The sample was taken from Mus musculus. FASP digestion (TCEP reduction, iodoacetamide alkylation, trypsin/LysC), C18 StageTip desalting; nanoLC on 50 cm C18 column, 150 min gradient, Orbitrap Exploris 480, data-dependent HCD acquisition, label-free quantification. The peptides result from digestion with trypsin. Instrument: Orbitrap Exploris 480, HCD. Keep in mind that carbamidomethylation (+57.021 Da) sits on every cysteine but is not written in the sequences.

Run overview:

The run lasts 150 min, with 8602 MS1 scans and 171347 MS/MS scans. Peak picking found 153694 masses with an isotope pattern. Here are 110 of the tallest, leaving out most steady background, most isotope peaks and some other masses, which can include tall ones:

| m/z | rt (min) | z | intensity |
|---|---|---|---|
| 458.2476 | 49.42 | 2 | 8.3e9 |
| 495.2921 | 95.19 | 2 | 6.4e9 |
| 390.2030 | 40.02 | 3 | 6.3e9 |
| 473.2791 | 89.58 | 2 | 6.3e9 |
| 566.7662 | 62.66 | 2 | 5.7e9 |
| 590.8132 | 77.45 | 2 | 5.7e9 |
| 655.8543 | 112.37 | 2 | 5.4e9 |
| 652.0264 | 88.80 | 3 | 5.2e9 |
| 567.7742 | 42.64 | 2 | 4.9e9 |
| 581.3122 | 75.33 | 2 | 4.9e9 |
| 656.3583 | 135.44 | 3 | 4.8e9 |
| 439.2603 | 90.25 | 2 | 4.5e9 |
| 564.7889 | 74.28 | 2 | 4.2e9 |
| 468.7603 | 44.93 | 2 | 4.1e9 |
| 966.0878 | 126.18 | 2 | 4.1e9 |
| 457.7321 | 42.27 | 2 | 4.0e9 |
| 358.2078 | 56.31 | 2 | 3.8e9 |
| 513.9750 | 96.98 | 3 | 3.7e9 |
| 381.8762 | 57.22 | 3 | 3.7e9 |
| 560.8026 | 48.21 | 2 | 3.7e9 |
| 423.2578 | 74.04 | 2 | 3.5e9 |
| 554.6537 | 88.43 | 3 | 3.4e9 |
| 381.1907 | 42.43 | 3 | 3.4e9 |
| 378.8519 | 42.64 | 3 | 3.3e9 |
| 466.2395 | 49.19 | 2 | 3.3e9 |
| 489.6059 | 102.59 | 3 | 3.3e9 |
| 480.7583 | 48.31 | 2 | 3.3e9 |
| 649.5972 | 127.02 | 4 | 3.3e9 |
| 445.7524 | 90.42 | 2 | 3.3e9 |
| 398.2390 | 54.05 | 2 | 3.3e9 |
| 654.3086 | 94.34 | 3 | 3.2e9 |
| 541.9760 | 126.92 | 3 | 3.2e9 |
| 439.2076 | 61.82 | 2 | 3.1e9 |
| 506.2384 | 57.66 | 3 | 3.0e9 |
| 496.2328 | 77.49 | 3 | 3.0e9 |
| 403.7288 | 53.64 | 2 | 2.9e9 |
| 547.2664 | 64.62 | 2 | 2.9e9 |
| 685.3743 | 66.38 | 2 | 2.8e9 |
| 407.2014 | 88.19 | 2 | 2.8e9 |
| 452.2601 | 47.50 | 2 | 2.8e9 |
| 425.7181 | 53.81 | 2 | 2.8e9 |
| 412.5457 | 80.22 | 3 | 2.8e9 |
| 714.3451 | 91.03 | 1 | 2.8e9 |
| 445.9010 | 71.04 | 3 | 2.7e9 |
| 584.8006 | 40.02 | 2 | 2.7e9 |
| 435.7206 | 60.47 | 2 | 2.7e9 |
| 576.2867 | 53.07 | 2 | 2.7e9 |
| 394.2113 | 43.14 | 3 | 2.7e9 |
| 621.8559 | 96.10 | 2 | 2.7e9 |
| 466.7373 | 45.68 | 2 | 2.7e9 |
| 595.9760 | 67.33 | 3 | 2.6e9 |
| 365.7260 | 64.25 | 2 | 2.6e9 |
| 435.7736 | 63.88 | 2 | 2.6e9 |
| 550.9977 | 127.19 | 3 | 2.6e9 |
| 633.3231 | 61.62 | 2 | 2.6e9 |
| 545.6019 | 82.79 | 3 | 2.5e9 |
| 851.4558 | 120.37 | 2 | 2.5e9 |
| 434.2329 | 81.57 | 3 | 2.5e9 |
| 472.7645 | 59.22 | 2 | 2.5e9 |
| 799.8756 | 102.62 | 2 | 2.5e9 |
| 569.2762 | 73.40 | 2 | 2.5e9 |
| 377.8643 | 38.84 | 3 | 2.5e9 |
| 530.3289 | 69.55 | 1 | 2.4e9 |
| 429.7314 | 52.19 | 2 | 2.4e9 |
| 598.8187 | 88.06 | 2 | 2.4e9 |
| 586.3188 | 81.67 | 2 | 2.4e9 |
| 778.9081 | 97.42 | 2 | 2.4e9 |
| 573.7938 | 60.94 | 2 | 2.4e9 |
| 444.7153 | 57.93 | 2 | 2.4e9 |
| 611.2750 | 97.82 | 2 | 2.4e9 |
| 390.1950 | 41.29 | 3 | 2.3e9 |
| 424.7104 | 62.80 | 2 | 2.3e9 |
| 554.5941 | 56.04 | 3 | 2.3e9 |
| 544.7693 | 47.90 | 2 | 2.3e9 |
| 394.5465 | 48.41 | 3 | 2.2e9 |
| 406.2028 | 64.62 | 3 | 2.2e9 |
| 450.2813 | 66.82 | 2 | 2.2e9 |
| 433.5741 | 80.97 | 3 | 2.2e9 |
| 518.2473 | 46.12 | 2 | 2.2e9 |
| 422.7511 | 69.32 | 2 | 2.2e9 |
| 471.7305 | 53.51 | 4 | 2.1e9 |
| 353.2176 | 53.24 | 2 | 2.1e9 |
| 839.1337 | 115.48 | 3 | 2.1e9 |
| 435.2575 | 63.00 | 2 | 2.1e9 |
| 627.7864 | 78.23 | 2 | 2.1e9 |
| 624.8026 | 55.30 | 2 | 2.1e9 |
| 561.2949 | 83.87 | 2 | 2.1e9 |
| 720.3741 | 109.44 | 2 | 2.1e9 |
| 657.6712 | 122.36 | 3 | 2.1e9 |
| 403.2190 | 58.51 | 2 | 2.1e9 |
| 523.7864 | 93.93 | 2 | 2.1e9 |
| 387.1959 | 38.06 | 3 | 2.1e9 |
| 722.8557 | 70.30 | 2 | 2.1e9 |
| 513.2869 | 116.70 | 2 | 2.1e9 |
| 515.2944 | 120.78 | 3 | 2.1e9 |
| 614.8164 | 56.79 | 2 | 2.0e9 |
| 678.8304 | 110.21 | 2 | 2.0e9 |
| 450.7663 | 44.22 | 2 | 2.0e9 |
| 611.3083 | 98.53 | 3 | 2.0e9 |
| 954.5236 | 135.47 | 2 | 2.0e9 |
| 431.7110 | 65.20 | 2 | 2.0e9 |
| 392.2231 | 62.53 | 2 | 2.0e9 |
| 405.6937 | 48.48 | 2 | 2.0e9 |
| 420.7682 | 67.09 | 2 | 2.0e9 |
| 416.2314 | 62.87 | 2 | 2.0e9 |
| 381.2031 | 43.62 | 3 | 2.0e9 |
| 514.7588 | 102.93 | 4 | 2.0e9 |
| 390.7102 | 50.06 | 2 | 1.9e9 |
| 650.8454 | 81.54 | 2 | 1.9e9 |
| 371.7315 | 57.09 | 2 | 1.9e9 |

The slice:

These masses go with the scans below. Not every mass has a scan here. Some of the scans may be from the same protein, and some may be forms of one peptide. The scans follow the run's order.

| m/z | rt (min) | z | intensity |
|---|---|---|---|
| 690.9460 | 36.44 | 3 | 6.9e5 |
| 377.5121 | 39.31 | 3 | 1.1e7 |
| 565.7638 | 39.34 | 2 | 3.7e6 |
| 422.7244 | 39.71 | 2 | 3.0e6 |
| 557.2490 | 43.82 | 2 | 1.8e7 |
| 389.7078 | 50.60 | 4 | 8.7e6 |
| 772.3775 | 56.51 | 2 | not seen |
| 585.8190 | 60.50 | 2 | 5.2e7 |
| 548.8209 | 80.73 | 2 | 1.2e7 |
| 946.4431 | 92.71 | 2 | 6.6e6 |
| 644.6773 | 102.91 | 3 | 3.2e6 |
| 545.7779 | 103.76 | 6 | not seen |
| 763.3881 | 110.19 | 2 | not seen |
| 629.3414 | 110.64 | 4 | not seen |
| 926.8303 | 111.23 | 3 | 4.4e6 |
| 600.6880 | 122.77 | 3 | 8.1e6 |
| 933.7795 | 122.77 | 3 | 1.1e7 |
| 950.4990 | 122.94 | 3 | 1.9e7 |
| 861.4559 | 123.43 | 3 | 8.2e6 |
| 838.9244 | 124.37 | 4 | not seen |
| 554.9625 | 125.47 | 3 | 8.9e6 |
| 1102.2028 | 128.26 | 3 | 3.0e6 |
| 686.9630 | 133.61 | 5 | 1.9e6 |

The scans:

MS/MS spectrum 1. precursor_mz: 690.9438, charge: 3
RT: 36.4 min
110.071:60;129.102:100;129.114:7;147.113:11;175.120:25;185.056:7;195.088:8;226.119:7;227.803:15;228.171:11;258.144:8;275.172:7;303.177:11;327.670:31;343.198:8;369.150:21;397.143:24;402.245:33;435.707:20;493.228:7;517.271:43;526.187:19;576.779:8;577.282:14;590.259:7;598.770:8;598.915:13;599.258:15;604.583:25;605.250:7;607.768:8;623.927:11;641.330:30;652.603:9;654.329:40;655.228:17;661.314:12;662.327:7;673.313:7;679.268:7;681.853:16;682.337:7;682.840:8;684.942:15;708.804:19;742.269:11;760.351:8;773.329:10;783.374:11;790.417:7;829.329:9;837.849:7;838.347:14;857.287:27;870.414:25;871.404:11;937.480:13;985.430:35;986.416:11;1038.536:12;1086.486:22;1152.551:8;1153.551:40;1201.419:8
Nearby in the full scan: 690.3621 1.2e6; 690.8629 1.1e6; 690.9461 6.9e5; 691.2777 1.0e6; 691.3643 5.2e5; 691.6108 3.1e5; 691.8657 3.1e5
Assigned peaks:
110.071 → imm H
129.114 → imm R
175.120 → y1
185.056 → b2-18
195.088 → internal GH
303.177 → y2
327.670 → y5^2
369.150 → a4
397.143 → b4
402.245 → y3
435.707 → y7^2
493.228 → y8^2
517.271 → y4
526.187 → b5
598.770 → y10-18^2
599.258 → y10-17^2
604.583 → y15^3
607.768 → y10^2
652.603 → y17^3
654.329 → y5
655.228 → b6
684.942 → parent-18^3
708.804 → y12^2
742.269 → b7
773.329 → y13^2
783.374 → y6
829.329 → y14-17^2
837.849 → y14^2
838.347 → y14^2 M+1
857.287 → b8
870.414 → y7
985.430 → y8
1086.486 → y9
1201.419 → b11
Candidate: DSGHEESDQTDSEHDVQR (prob. 99%)
From: Protocadherin-19 (Pcdh19, Q80TF3)

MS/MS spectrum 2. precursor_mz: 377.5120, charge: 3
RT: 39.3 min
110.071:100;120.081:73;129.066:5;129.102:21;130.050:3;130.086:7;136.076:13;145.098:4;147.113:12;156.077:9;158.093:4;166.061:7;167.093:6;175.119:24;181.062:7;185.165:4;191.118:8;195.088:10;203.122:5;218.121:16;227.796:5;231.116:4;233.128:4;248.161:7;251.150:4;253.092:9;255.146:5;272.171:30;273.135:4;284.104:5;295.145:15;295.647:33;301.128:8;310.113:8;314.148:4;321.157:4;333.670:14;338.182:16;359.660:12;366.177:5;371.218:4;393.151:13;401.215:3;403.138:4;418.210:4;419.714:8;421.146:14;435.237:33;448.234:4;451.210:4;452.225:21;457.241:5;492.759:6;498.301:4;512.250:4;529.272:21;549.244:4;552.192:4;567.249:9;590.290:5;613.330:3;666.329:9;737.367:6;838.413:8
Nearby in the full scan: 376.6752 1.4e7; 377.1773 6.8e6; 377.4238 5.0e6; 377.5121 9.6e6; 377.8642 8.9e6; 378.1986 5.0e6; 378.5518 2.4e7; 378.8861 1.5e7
Assigned peaks:
110.071 → imm H
136.076 → imm Y
158.093 → y1-17
175.119 → y1
218.121 → y3^2
310.113 → internal DHG
321.157 → y2-17
338.182 → y2
366.177 → b3
418.210 → y3-17
435.237 → y3
549.244 → b6-18
567.249 → b6
Candidate: LDHGSGEPYR (prob. 99%)
From: TSC22 domain family protein 2 (Tsc22d2, E9Q7M2)

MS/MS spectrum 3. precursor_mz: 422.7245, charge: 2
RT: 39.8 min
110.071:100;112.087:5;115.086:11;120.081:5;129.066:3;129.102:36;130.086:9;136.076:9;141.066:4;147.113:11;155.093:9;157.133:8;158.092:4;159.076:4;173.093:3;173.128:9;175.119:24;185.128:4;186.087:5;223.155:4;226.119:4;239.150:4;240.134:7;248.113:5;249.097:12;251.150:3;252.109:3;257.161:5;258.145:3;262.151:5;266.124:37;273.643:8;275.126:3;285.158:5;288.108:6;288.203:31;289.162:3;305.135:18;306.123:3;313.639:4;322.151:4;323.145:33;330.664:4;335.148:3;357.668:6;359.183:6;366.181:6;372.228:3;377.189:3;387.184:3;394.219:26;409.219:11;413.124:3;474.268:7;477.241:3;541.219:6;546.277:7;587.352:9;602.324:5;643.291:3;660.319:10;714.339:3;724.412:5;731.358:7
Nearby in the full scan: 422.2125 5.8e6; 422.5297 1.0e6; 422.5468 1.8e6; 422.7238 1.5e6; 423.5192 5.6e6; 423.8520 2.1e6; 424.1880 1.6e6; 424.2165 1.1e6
Assigned peaks:
110.071 → imm H
112.087 → imm R-17
120.081 → imm F
157.133 → a2
158.092 → y1-17
175.119 → y1
185.128 → b2
262.151 → y2
273.643 → y4^2
322.151 → y5-17^2
323.145 → internal ANH
330.664 → y5^2
357.668 → y6-17^2
366.181 → y6^2
409.219 → y3
546.277 → y4
643.291 → y5-17
660.319 → y5
731.358 → y6
Candidate: LANHFSR (prob. 99%)
From: F-actin-uncapping protein LRRC16A (Carmil1, Q6EDY6)

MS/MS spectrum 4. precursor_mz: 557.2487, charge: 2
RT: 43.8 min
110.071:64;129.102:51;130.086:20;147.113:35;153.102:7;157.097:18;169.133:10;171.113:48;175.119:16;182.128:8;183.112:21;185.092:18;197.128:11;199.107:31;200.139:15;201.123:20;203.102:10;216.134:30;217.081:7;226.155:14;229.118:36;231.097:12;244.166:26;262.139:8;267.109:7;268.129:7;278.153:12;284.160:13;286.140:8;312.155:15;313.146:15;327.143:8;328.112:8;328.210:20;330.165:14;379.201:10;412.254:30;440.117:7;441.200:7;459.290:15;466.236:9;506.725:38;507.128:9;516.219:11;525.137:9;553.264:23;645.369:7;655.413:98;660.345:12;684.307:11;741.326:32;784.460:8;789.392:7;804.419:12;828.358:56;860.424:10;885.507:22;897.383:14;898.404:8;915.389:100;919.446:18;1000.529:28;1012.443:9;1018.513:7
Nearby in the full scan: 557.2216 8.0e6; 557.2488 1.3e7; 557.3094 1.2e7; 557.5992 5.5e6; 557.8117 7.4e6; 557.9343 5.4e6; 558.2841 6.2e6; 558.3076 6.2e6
Assigned peaks:
129.102 → y1-18
130.086 → y1-17
147.113 → y1
171.113 → a2
199.107 → b2
268.129 → b3-18
278.153 → y2
286.140 → b3
379.201 → y3
466.236 → y4
506.725 → y10^2
553.264 → y5
684.307 → y6
741.326 → y7
828.358 → y8
897.383 → y9-18
915.389 → y9
1012.443 → y10
Candidate: TPSSGMSSTMK (prob. 99%)
From: E3 ubiquitin-protein ligase UBR4 (Ubr4, A2AN08)
Another precursor seems to contribute: IDTEPVSKPK (2+), giving b2 229.118, y2 244.166, b3 330.165, y4 459.290, y6 655.413, y7 784.460, y8 885.507, y9 1000.529

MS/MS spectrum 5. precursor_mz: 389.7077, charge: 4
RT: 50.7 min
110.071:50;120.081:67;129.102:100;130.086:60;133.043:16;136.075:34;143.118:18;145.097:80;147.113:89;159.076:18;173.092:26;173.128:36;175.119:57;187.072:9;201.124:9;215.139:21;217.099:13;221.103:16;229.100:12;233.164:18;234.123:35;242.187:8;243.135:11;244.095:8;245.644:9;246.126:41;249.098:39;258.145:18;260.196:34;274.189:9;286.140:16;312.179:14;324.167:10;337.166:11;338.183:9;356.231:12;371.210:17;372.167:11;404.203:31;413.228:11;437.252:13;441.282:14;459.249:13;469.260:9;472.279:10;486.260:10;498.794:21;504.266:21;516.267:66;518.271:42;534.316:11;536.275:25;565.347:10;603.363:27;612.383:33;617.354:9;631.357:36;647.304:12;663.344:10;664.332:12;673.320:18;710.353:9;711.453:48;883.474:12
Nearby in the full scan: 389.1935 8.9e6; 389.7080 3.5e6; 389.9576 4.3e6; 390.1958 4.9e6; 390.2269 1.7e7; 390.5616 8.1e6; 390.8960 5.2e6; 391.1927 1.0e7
Assigned peaks:
110.071 → imm H
173.128 → a2
175.119 → y1
201.124 → b2
312.179 → y2
413.228 → y3
883.474 → y7
Candidate: TVDATGKEVELTHR (prob. 90%)
From: U4/U6 small nuclear ribonucleoprotein Prp3 (Prpf3, Q922U1)

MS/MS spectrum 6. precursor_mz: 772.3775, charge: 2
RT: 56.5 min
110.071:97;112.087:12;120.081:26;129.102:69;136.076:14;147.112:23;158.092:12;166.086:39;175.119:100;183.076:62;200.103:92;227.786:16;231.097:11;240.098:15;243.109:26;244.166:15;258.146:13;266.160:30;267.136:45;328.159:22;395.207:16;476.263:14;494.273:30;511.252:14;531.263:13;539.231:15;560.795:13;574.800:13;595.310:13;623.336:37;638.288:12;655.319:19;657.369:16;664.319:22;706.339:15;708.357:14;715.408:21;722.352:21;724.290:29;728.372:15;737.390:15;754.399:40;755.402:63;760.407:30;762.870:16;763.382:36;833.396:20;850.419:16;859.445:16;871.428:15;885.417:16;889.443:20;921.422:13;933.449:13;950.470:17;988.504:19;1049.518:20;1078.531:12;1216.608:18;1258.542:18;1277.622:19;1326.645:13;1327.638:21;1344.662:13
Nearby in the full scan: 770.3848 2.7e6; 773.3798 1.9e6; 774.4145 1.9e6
Assigned peaks:
110.071 → imm H
120.081 → imm F
166.086 → y1
183.076 → b2-17
200.103 → b2
231.097 → internal ET
243.109 → internal QN
266.160 → internal HK
267.136 → y2
328.159 → b3
395.207 → internal EHK
494.273 → internal VEHK
539.231 → b5-17
574.800 → b10^2
623.336 → y5
638.288 → b6-17
655.319 → b6
664.319 → y11-17^2
760.407 → y6
763.382 → parent-18^2
871.428 → y7-18
889.443 → y7
921.422 → b8
988.504 → y8
1049.518 → b9
1216.608 → y10
1277.622 → b11
1326.645 → y11-18
1327.638 → y11-17
1344.662 → y11
Candidate: AQQNNVEHKVETF (prob. 99%)
From: Small ribosomal subunit protein eS7 (Rps7, P62082)

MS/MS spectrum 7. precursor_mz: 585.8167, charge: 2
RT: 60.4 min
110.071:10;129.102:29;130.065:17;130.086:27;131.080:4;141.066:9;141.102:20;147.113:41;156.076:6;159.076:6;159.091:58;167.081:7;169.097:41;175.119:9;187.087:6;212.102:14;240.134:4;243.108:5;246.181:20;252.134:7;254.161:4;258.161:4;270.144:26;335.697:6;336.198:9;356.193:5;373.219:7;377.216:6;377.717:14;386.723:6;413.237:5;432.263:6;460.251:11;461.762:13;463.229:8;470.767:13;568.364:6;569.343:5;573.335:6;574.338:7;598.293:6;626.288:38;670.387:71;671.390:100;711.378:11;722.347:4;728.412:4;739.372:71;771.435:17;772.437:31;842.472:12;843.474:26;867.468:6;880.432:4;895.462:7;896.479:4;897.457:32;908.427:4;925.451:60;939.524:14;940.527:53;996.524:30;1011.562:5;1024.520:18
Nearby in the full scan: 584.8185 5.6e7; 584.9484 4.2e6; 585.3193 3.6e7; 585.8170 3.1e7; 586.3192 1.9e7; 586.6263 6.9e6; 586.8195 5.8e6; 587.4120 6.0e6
Assigned peaks:
129.102 → y1-18
130.086 → y1-17
147.113 → y1
159.091 → imm W
246.181 → y2
254.161 → b2
432.263 → y3
463.229 → b7^2
598.293 → a5
626.288 → b5
711.378 → a6
722.347 → b6-17
739.372 → b6
897.457 → a7
908.427 → b7-17
925.451 → b7
996.524 → a8
1024.520 → b8
Candidate: RPENELWVK (prob. 99%)
From: Trimethyllysine dioxygenase, mitochondrial (Tmlhe, Q91ZE0)

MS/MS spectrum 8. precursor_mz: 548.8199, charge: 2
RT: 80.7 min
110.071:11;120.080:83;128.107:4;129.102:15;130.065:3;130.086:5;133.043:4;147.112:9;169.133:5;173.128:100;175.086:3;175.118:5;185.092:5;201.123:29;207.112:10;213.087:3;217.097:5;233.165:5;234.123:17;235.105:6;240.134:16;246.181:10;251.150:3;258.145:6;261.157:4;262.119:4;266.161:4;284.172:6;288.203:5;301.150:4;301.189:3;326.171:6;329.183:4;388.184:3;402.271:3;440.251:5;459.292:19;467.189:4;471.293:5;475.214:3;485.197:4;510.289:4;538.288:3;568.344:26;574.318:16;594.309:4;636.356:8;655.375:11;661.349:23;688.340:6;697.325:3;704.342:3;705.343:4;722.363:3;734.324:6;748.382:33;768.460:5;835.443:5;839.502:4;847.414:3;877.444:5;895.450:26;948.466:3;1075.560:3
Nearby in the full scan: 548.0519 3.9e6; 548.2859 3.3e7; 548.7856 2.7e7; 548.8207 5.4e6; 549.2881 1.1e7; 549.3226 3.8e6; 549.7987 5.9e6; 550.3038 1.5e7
Assigned peaks:
129.102 → y1-18
130.086 → y1-17
147.112 → y1
240.134 → b3-18
258.145 → b3
261.157 → y2
301.189 → a4
329.183 → b4
471.293 → y4
568.344 → y5
655.375 → y6
768.460 → y7
839.502 → y8
Candidate: GSLALSPPLNK (prob. 90%)
From: Intraflagellar transport protein 22 homolog (Ift22, Q9DAI2)

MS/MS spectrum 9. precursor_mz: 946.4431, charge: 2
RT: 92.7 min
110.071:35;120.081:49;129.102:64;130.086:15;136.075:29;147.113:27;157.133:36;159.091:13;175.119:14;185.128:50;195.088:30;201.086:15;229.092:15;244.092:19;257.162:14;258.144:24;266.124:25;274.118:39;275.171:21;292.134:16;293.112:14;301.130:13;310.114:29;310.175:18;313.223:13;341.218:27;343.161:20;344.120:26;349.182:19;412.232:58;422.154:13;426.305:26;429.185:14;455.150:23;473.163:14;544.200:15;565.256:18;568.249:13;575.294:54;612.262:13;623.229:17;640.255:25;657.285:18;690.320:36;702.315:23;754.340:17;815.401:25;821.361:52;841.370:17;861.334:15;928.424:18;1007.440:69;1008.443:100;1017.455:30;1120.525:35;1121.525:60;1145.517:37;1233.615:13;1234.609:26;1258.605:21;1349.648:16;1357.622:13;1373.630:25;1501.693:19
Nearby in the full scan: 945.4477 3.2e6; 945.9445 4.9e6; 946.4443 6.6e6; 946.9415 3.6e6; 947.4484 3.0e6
Assigned peaks:
110.071 → imm H
120.081 → imm F
175.119 → y1
274.118 → b3-18
343.161 → internal VQD
349.182 → y3
565.256 → y5
702.315 → y6
815.401 → y7
1017.455 → y9
1145.517 → y10
1258.605 → y11
1373.630 → y12
1501.693 → y13
Candidate: GSFVQDIQSDIHTDSSR (prob. 99%)
From: Acyl-CoA-binding domain-containing protein 5 (Acbd5, Q5XG73)

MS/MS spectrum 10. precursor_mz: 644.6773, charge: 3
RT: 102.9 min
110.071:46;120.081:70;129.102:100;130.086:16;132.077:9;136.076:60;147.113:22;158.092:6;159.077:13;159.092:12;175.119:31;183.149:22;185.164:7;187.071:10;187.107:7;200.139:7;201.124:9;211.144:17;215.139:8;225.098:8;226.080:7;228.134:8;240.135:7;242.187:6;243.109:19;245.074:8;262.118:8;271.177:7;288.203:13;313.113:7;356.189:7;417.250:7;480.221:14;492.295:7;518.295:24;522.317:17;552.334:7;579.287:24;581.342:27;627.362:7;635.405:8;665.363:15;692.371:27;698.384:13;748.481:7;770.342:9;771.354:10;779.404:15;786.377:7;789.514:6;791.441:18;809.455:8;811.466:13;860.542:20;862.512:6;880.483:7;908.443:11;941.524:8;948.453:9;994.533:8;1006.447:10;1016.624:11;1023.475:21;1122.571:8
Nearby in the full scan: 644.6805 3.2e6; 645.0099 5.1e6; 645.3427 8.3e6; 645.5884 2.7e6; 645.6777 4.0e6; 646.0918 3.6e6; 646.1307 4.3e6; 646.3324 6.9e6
Assigned peaks:
110.071 → imm H
120.081 → imm F
129.102 → y1-18
130.086 → y1-17
147.113 → y1
159.077 → a2
187.071 → b2
242.187 → y2-18
480.221 → b5
579.287 → b6
581.342 → y5
692.371 → b7
791.441 → b8
809.455 → y7
880.483 → y8
994.533 → y9
Candidate: DAHGVVIVFNADIPSHLK (prob. 90%)
From: Intraflagellar transport protein 22 homolog (Ift22, Q9DAI2)

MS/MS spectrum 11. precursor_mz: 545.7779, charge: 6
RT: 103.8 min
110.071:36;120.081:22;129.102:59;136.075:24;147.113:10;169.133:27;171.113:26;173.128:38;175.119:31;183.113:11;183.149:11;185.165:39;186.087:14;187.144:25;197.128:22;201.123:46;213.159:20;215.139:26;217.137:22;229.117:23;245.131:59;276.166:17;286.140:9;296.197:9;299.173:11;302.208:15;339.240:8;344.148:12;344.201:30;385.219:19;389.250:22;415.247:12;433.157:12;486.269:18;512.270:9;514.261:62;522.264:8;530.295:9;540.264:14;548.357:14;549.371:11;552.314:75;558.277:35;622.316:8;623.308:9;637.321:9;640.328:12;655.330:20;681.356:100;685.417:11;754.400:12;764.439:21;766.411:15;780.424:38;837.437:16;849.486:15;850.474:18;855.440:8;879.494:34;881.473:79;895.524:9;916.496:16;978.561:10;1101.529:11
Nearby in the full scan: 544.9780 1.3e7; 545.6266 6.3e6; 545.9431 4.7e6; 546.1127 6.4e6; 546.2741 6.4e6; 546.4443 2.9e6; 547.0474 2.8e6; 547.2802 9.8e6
Assigned peaks:
110.071 → imm H
120.081 → b2-17^2
175.119 → y1
385.219 → b3
486.269 → a4
514.261 → b4
548.357 → y4
685.417 → y5
1101.529 → y9
Candidate: RVEELGDLAQAHIQHLSEAAGEDDHFLIR (prob. 90%)
From: RAB7A-interacting MON1-CCZ1 complex subunit 1 (Rimoc1, Q8BR90)
Another precursor seems to contribute: LTVEDPVTVEYITR (3+), giving b2 215.139, y2 276.166, y3 389.250, y4 552.314, b5 558.277, b6 655.330, y5 681.356, b7 754.400, y6 780.424, b8 855.440, y7 881.473

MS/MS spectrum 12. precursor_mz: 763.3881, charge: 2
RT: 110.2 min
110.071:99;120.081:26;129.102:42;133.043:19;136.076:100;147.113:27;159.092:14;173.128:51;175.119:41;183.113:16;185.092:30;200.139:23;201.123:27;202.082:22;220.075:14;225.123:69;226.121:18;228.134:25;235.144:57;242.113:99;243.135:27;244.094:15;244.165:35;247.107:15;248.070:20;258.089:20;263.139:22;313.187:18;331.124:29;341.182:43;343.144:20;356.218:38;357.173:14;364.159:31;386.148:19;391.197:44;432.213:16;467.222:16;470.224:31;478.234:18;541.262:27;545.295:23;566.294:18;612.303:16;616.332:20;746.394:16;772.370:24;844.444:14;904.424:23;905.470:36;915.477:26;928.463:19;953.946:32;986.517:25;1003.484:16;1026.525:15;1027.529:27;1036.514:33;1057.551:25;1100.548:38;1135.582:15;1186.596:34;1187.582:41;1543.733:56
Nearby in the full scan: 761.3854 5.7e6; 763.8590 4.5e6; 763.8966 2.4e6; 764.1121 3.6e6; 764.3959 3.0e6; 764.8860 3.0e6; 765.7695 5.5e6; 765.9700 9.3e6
Assigned peaks:
129.102 → y1-18
136.076 → imm Y
147.113 → y1
235.144 → a2
263.139 → b2
391.197 → b3
478.234 → y4
905.470 → y9
1036.514 → y10
1135.582 → y11
Candidate: YVQVMGSGLLAEMK (prob. 90%)
From: F-actin-uncapping protein LRRC16A (Carmil1, Q6EDY6)

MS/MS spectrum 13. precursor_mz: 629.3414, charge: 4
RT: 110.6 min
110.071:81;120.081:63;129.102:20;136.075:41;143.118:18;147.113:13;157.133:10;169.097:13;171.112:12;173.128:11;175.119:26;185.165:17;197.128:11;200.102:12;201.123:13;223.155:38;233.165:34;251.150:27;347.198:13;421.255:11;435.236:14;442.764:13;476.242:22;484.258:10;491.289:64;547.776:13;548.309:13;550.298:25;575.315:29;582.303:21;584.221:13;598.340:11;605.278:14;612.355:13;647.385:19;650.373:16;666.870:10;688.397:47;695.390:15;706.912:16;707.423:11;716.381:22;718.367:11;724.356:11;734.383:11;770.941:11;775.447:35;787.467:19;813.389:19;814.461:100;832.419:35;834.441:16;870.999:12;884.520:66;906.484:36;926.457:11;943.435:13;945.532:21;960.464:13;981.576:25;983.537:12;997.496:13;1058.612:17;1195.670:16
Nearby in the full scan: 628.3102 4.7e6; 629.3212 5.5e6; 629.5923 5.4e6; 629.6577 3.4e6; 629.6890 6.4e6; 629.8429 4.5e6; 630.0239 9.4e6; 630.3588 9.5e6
Assigned peaks:
110.071 → imm H
120.081 → imm F
136.075 → imm Y
175.119 → y1
223.155 → a2
251.150 → b2
421.255 → b4
435.236 → y3
550.298 → b5
582.303 → y4
598.340 → y9^2
666.870 → y10^2
695.390 → y5
734.383 → b7
834.441 → y13^2
945.532 → y7
1058.612 → y8
1195.670 → y9
Candidate: HIGIEPSLATYHHIIHLFYPR (prob. 99%)
From: Small ribosomal subunit protein mS39 (Ptcd3, Q14C51)
Another precursor seems to contribute: SPLHLVQMPPVIVETAR (3+), giving y4 476.242, y5 575.315, b6 647.385, y6 688.397, b7 775.447, y7 787.467, y8 884.520, b8 906.484, y9 981.576

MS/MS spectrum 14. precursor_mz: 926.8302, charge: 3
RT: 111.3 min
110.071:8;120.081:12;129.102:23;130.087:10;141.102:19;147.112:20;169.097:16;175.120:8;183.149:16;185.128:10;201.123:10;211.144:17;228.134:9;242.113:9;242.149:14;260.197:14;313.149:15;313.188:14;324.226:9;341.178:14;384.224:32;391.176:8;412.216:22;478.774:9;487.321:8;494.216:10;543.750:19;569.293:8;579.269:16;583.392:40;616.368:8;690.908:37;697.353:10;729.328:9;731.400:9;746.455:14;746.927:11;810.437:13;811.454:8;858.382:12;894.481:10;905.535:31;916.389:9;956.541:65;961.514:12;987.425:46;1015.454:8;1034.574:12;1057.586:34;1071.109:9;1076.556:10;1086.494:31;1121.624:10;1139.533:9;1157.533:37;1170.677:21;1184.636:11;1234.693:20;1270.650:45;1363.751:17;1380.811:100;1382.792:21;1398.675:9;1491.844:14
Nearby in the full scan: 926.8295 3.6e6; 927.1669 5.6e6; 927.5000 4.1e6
Assigned peaks:
129.102 → y1-18
130.087 → y1-17
141.102 → a2
147.112 → y1
169.097 → b2
183.149 → internal PL-28
185.128 → internal AL
211.144 → internal PL
228.134 → a3
242.113 → internal PSG
242.149 → internal LQ
260.197 → y2
313.149 → b4
313.188 → internal ALQ
324.226 → internal PLL
384.224 → a5
412.216 → b5
478.774 → y8^2
487.321 → y4
569.293 → internal PKDEV
616.368 → y5
690.908 → y12^2
697.353 → internal PKDEVQ
858.382 → b9
956.541 → y8
987.425 → b10
1057.586 → y9
1086.494 → b11
1157.533 → b12
1170.677 → y10
1380.811 → y12
1398.675 → b14
1491.844 → y13-17
Candidate: APSGVSETEEVALQPLLTPKDEVQLK (prob. 90%) or PASGVSETEEVALQPLLTPKDEVQLK (prob. 10%)
The order of two neighbouring residues is in doubt.
From: Palmitoyltransferase ZDHHC5 (Zdhhc5, Q8VDZ4)

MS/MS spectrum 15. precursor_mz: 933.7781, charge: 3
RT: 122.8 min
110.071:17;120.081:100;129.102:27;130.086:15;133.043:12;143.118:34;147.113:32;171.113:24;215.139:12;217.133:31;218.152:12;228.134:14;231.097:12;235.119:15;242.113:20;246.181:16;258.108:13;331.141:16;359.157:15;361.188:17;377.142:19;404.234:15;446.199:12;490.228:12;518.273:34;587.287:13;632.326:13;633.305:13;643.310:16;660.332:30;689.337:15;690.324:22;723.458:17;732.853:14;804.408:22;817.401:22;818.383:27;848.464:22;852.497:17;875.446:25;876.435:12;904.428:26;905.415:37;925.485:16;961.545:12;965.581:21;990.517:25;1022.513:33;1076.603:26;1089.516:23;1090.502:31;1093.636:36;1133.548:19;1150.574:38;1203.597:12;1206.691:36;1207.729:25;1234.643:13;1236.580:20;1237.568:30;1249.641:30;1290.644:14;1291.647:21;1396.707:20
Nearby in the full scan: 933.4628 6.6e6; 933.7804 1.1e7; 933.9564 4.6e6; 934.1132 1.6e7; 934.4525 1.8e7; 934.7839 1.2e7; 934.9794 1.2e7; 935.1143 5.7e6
Assigned peaks:
120.081 → imm F
129.102 → y1-18
130.086 → y1-17
147.113 → y1
218.152 → y2
242.113 → b3
404.234 → y3
446.199 → b5
518.273 → y4
632.326 → y5
689.337 → y6
732.853 → b13^2
817.401 → y8
904.428 → y9
905.415 → y17^2
990.517 → b9
1089.516 → y11
1236.580 → y12
Candidate: SGPFGQIFRPDN(deam)FVFGQSGAGNNWAK (prob. 65%) or SGPFGQ(deam)IFRPDNFVFGQSGAGNNWAK (prob. 5%)
Same sequence; the site is what is uncertain.
From: Tubulin beta-5 chain (Tubb5, P99024) (or a close relative), if the peptide is right

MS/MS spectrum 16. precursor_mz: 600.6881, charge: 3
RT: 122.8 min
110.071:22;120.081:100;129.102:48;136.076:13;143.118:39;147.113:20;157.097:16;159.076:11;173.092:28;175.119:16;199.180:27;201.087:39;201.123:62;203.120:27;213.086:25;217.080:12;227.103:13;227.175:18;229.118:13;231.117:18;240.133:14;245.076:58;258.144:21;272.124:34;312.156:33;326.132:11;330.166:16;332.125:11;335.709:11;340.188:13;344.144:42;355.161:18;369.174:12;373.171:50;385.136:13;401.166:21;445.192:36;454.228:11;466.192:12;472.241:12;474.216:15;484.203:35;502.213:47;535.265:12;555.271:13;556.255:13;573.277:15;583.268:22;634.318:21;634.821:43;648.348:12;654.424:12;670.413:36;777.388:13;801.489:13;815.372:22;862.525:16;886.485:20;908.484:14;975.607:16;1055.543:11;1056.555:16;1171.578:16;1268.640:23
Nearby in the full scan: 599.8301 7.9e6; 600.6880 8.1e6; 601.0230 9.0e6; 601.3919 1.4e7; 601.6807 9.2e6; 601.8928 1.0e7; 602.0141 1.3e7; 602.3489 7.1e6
Assigned peaks:
120.081 → imm F
129.102 → y1-18
147.113 → y1
201.123 → y2-17
335.709 → y6^2
340.188 → b3-17
654.424 → b6
670.413 → y6
801.489 → b7
886.485 → y8
Candidate: VKELLAFLSEPEILAK (prob. 90%)
From: RAB7A-interacting MON1-CCZ1 complex subunit 1 (Rimoc1, Q8BR90)

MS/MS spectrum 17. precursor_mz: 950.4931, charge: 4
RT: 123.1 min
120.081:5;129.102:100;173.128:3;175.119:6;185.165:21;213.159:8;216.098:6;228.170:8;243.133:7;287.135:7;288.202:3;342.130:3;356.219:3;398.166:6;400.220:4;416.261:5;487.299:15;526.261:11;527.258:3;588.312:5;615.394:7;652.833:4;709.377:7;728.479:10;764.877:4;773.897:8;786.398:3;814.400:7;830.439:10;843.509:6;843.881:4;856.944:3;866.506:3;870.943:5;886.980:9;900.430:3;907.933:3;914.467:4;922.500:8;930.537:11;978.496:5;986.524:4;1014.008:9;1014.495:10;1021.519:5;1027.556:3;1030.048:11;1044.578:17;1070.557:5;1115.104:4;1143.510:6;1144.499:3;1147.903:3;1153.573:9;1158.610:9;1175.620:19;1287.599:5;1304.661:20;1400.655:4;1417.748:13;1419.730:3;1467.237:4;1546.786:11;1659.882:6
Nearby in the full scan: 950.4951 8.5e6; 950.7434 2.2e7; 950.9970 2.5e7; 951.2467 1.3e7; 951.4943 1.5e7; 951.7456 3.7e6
Assigned peaks:
120.081 → imm F
175.119 → y1
185.165 → a2
213.159 → b2
216.098 → internal SQ
228.170 → internal VK
243.133 → internal LE
287.135 → internal SQA
288.202 → y2
342.130 → internal PDE
356.219 → internal LLE
398.166 → internal PNGE
400.220 → internal ISQA
416.261 → y3
487.299 → y4
526.261 → internal PNGEK
588.312 → y10^2
615.394 → y5
652.833 → y11^2
709.377 → y12^2
728.479 → y6
773.897 → y13^2
814.400 → b15^2
830.439 → y14^2
843.509 → y7
866.506 → b8
870.943 → b16^2
886.980 → y15^2
914.467 → b17^2
922.500 → y16^2
930.537 → y8
978.496 → b18^2
986.524 → y17^2
1014.008 → b19^2
1027.556 → y9-17
1030.048 → y18^2
1044.578 → y9
1070.557 → b20^2
1115.104 → y20^2
1153.573 → y31^3
1158.610 → y21^2
1175.620 → y10
1304.661 → y11
1417.748 → y12
1467.237 → y26^2
1546.786 → y13
1659.882 → y14
Candidate: IVKPNGEKPDEFESGISQALLELEMNSDLKAQLR (prob. 99%)
From: Small ribosomal subunit protein eS7 (Rps7, P62082)

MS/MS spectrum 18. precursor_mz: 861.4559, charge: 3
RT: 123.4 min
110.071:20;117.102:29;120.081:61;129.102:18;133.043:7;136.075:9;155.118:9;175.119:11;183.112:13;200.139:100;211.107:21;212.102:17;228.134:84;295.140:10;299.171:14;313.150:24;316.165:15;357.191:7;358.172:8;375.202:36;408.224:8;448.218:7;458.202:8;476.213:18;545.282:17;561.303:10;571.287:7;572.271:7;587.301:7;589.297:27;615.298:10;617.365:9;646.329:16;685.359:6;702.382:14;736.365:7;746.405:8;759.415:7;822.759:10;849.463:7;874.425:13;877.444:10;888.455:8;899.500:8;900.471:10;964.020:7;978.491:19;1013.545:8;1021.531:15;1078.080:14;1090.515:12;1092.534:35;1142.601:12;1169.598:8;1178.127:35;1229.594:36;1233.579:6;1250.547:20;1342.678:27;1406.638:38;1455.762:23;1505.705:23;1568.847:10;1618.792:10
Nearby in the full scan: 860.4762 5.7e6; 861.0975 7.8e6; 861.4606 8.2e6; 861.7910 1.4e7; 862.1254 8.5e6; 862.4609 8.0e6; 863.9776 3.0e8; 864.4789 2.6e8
Assigned peaks:
110.071 → imm H
175.119 → y1
200.139 → a2
211.107 → b2-17
228.134 → b2
299.171 → b3
615.298 → y10^2
617.365 → y5
746.405 → y6
877.444 → y7
899.500 → y15^2
964.020 → y16^2
978.491 → y8
1021.531 → y17^2
1078.080 → y18^2
1092.534 → y9
1142.601 → y19^2
1169.598 → y20-17^2
1229.594 → y10
1342.678 → y11
1455.762 → y12
1568.847 → y13
Candidate: VQAELDETKIILHNTMESLLER (prob. 99%)
From: Synaptobrevin homolog YKT6 (Ykt6, Q9CQW1)
Another precursor seems to contribute: NLFPNTYLIVGVCSDELTHNFK (3+), giving b3 375.202, y3 408.224, y4 545.282, y5 646.329, y6 759.415, y7 888.455, y9 1090.515, y10 1250.547, y12 1406.638, y13 1505.705, y14 1618.792

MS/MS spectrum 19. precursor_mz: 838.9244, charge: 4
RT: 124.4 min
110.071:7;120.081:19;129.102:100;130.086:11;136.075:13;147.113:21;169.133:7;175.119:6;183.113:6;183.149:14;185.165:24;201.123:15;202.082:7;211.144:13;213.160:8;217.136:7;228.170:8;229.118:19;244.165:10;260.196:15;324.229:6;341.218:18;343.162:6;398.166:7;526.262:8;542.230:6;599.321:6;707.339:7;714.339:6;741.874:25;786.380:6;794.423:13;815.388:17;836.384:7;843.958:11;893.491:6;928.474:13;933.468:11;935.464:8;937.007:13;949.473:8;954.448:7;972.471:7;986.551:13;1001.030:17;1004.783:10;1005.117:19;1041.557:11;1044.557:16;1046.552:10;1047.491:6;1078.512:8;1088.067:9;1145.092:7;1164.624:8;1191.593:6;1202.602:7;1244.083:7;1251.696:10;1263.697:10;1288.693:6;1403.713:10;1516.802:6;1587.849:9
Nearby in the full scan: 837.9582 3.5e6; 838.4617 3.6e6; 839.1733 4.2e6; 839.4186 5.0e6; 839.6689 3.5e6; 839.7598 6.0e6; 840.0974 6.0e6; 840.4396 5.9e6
Assigned peaks: none
Candidate: unidentified

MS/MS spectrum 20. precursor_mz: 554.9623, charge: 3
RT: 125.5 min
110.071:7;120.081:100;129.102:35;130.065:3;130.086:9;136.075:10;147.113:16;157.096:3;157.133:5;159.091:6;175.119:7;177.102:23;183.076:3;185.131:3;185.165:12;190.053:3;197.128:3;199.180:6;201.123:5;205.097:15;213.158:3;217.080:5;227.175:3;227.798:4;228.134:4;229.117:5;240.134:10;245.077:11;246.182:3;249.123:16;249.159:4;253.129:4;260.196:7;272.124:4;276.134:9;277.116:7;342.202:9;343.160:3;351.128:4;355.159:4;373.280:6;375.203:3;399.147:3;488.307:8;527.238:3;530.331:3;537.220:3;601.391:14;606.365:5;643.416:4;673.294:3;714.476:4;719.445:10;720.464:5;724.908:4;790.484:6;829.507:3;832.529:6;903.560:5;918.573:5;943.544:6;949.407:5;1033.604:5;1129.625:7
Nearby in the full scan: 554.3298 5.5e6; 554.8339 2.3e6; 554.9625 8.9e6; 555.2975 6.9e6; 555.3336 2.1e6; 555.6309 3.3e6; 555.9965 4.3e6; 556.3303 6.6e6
Assigned peaks:
120.081 → imm F
129.102 → y1-18
130.086 → y1-17
147.113 → y1
159.091 → imm W
199.180 → internal IL-28
201.123 → internal DI-28
227.175 → internal IL
229.117 → internal DI
249.123 → a2
260.196 → y2
277.116 → b2
342.202 → internal DIL
343.160 → internal NDI
373.280 → y3
488.307 → y4
601.391 → y5
714.476 → y6
829.507 → y7
943.544 → y8
949.407 → b7
1129.625 → y9
Candidate: FEEKWNDILDLLK (prob. 99%)
From: Small ribosomal subunit protein mS39 (Ptcd3, Q14C51)
Another precursor seems to contribute: IVTSNLDKFLELLR (3+), giving y1 175.119, b2 213.158, y4 530.331, y5 643.416, y6 790.484, y7 918.573, y8 1033.604

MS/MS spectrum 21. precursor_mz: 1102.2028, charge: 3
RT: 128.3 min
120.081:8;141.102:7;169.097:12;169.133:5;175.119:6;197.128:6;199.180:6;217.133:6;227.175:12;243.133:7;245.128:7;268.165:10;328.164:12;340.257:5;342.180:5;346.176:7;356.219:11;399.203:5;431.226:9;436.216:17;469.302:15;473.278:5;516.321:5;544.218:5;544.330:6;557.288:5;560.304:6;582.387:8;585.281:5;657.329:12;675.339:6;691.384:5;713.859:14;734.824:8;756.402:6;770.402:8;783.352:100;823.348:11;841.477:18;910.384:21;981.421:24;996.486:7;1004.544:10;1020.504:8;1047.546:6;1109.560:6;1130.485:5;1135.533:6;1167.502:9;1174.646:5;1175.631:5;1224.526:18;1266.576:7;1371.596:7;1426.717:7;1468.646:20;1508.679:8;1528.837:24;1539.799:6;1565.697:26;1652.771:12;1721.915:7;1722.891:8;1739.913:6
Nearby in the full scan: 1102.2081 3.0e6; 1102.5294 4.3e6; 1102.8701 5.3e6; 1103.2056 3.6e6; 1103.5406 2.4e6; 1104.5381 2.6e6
Assigned peaks:
120.081 → imm F
141.102 → a2
169.097 → b2
169.133 → internal PV-28
175.119 → y1
197.128 → internal PV
199.180 → internal LL-28
227.175 → internal LL
245.128 → y2-17
268.165 → b3
342.180 → internal PPF
399.203 → internal PPFG
431.226 → b4
436.216 → y4
473.278 → internal PVYL
585.281 → internal PPFGW
691.384 → b6
713.859 → b12^2
734.824 → y14^2
770.402 → b13^2
783.352 → y15^2
823.348 → y8
910.384 → y9
981.421 → y10
1047.546 → b9
1167.502 → y11
1224.526 → y12
1371.596 → y13
1426.717 → b12
1468.646 → y14
1539.799 → b13
1565.697 → y15
1721.915 → b15-18
1722.891 → b15-17
1739.913 → b15
Candidate: APVYLFEQVQHNLLSPPFGWASGSQDSSSR (prob. 99%)
From: E3 ubiquitin-protein ligase UBR4 (Ubr4, A2AN08)

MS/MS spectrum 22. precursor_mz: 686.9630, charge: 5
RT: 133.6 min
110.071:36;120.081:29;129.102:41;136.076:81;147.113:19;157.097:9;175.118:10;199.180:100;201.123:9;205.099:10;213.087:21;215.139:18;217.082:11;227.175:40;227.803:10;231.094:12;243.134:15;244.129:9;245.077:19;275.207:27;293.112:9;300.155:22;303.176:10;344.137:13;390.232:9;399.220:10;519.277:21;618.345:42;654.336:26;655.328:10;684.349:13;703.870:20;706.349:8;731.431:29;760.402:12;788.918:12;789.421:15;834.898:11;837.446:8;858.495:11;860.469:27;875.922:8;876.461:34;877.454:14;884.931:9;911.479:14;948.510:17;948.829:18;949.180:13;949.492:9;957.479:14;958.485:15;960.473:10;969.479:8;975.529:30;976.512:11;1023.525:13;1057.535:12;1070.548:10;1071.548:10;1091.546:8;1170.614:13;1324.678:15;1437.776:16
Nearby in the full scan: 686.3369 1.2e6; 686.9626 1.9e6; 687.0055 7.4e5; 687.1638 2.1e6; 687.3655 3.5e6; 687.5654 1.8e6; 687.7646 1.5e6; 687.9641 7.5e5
Assigned peaks:
110.071 → imm H
120.081 → imm F
129.102 → y1-18
136.076 → imm Y
147.113 → y1
199.180 → a2
215.139 → internal IE-28
217.082 → internal ED-28
227.175 → b2
243.134 → internal IE
244.129 → internal DK
245.077 → internal ED
275.207 → y2
293.112 → internal YE
390.232 → y3
519.277 → y4
618.345 → y5
654.336 → y11-17^2
731.431 → y6
760.402 → y13-17^2
837.446 → y14^2
860.469 → y7
948.510 → y24^3
1023.525 → y8
1170.614 → y9
1324.678 → y11
1437.776 → y12
Candidate: IIETMPMTEKVEELLHVIGPFYEIVEDKK (prob. 99%)
From: Acyl-CoA-binding domain-containing protein 5 (Acbd5, Q5XG73)

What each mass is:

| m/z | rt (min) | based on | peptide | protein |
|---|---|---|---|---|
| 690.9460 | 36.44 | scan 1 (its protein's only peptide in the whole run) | DSGHEESDQTDSEHDVQR | Pcdh19 (rests on one peptide) |
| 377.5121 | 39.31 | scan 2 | LDHGSGEPYR | Tsc22d2 |
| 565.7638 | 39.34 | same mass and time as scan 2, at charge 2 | LDHGSGEPYR | Tsc22d2 |
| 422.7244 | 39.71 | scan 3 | LANHFSR | Carmil1 |
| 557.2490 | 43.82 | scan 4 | TPSSGMSSTMK | Ubr4 |
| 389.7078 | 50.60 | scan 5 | TVDATGKEVELTHR | Prpf3 |
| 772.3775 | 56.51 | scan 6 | AQQNNVEHKVETF | Rps7 |
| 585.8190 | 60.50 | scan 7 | RPENELWVK | Tmlhe |
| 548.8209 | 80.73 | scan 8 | GSLALSPPLNK | Ift22 |
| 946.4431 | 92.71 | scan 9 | GSFVQDIQSDIHTDSSR | Acbd5 |
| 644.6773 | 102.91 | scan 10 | DAHGVVIVFNADIPSHLK | Ift22 |
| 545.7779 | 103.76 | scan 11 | RVEELGDLAQAHIQHLSEAAGEDDHFLIR | Rimoc1 |
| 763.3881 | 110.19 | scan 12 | YVQVMGSGLLAEMK | Carmil1 |
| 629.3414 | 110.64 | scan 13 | HIGIEPSLATYHHIIHLFYPR | Ptcd3 |
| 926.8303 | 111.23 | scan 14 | APSGVSETEEVALQPLLTPKDEVQLK | Zdhhc5 |
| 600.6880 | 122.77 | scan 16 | VKELLAFLSEPEILAK | Rimoc1 |
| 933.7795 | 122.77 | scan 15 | SGPFGQIFRPDN(deam)FVFGQSGAGNNWAK (uncertain) | Tubb5 (or a close relative), if the peptide is right |
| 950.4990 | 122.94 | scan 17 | IVKPNGEKPDEFESGISQALLELEMNSDLKAQLR | Rps7 |
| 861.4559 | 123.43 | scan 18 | VQAELDETKIILHNTMESLLER | Ykt6 |
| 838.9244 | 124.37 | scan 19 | unassigned | - |
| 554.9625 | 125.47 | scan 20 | FEEKWNDILDLLK | Ptcd3 |
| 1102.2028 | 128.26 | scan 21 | APVYLFEQVQHNLLSPPFGWASGSQDSSSR | Ubr4 |
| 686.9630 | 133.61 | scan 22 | IIETMPMTEKVEELLHVIGPFYEIVEDKK | Acbd5 |

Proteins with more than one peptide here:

- Scans 3 and 12: 2 peptides of F-actin-uncapping protein LRRC16A (Carmil1, Q6EDY6). These scans cover residues 868-874 and 1160-1173 of its 1374 residues.
- Scans 4 and 21: 2 peptides of E3 ubiquitin-protein ligase UBR4 (Ubr4, A2AN08). These scans cover residues 872-901 and 1730-1740 of its 5180 residues.
- Scans 6 and 17: 2 peptides of Small ribosomal subunit protein eS7 (Rps7, P62082). These scans cover residues 8-41 and 161-173 of its 194 residues.
- Scans 8 and 10: 2 peptides of Intraflagellar transport protein 22 homolog (Ift22, Q9DAI2). These scans cover residues 80-97 and 132-142 of its 185 residues.
- Scans 9 and 22: 2 peptides of Acyl-CoA-binding domain-containing protein 5 (Acbd5, Q5XG73). These scans cover residues 127-155 and 232-248 of its 508 residues.
- Scans 11 and 16: 2 peptides of RAB7A-interacting MON1-CCZ1 complex subunit 1 (Rimoc1, Q8BR90). These scans cover residues 11-39 and 96-111 of its 294 residues.
- Scans 13 and 20: 2 peptides of Small ribosomal subunit protein mS39 (Ptcd3, Q14C51). These scans cover residues 308-320 and 361-381 of its 685 residues.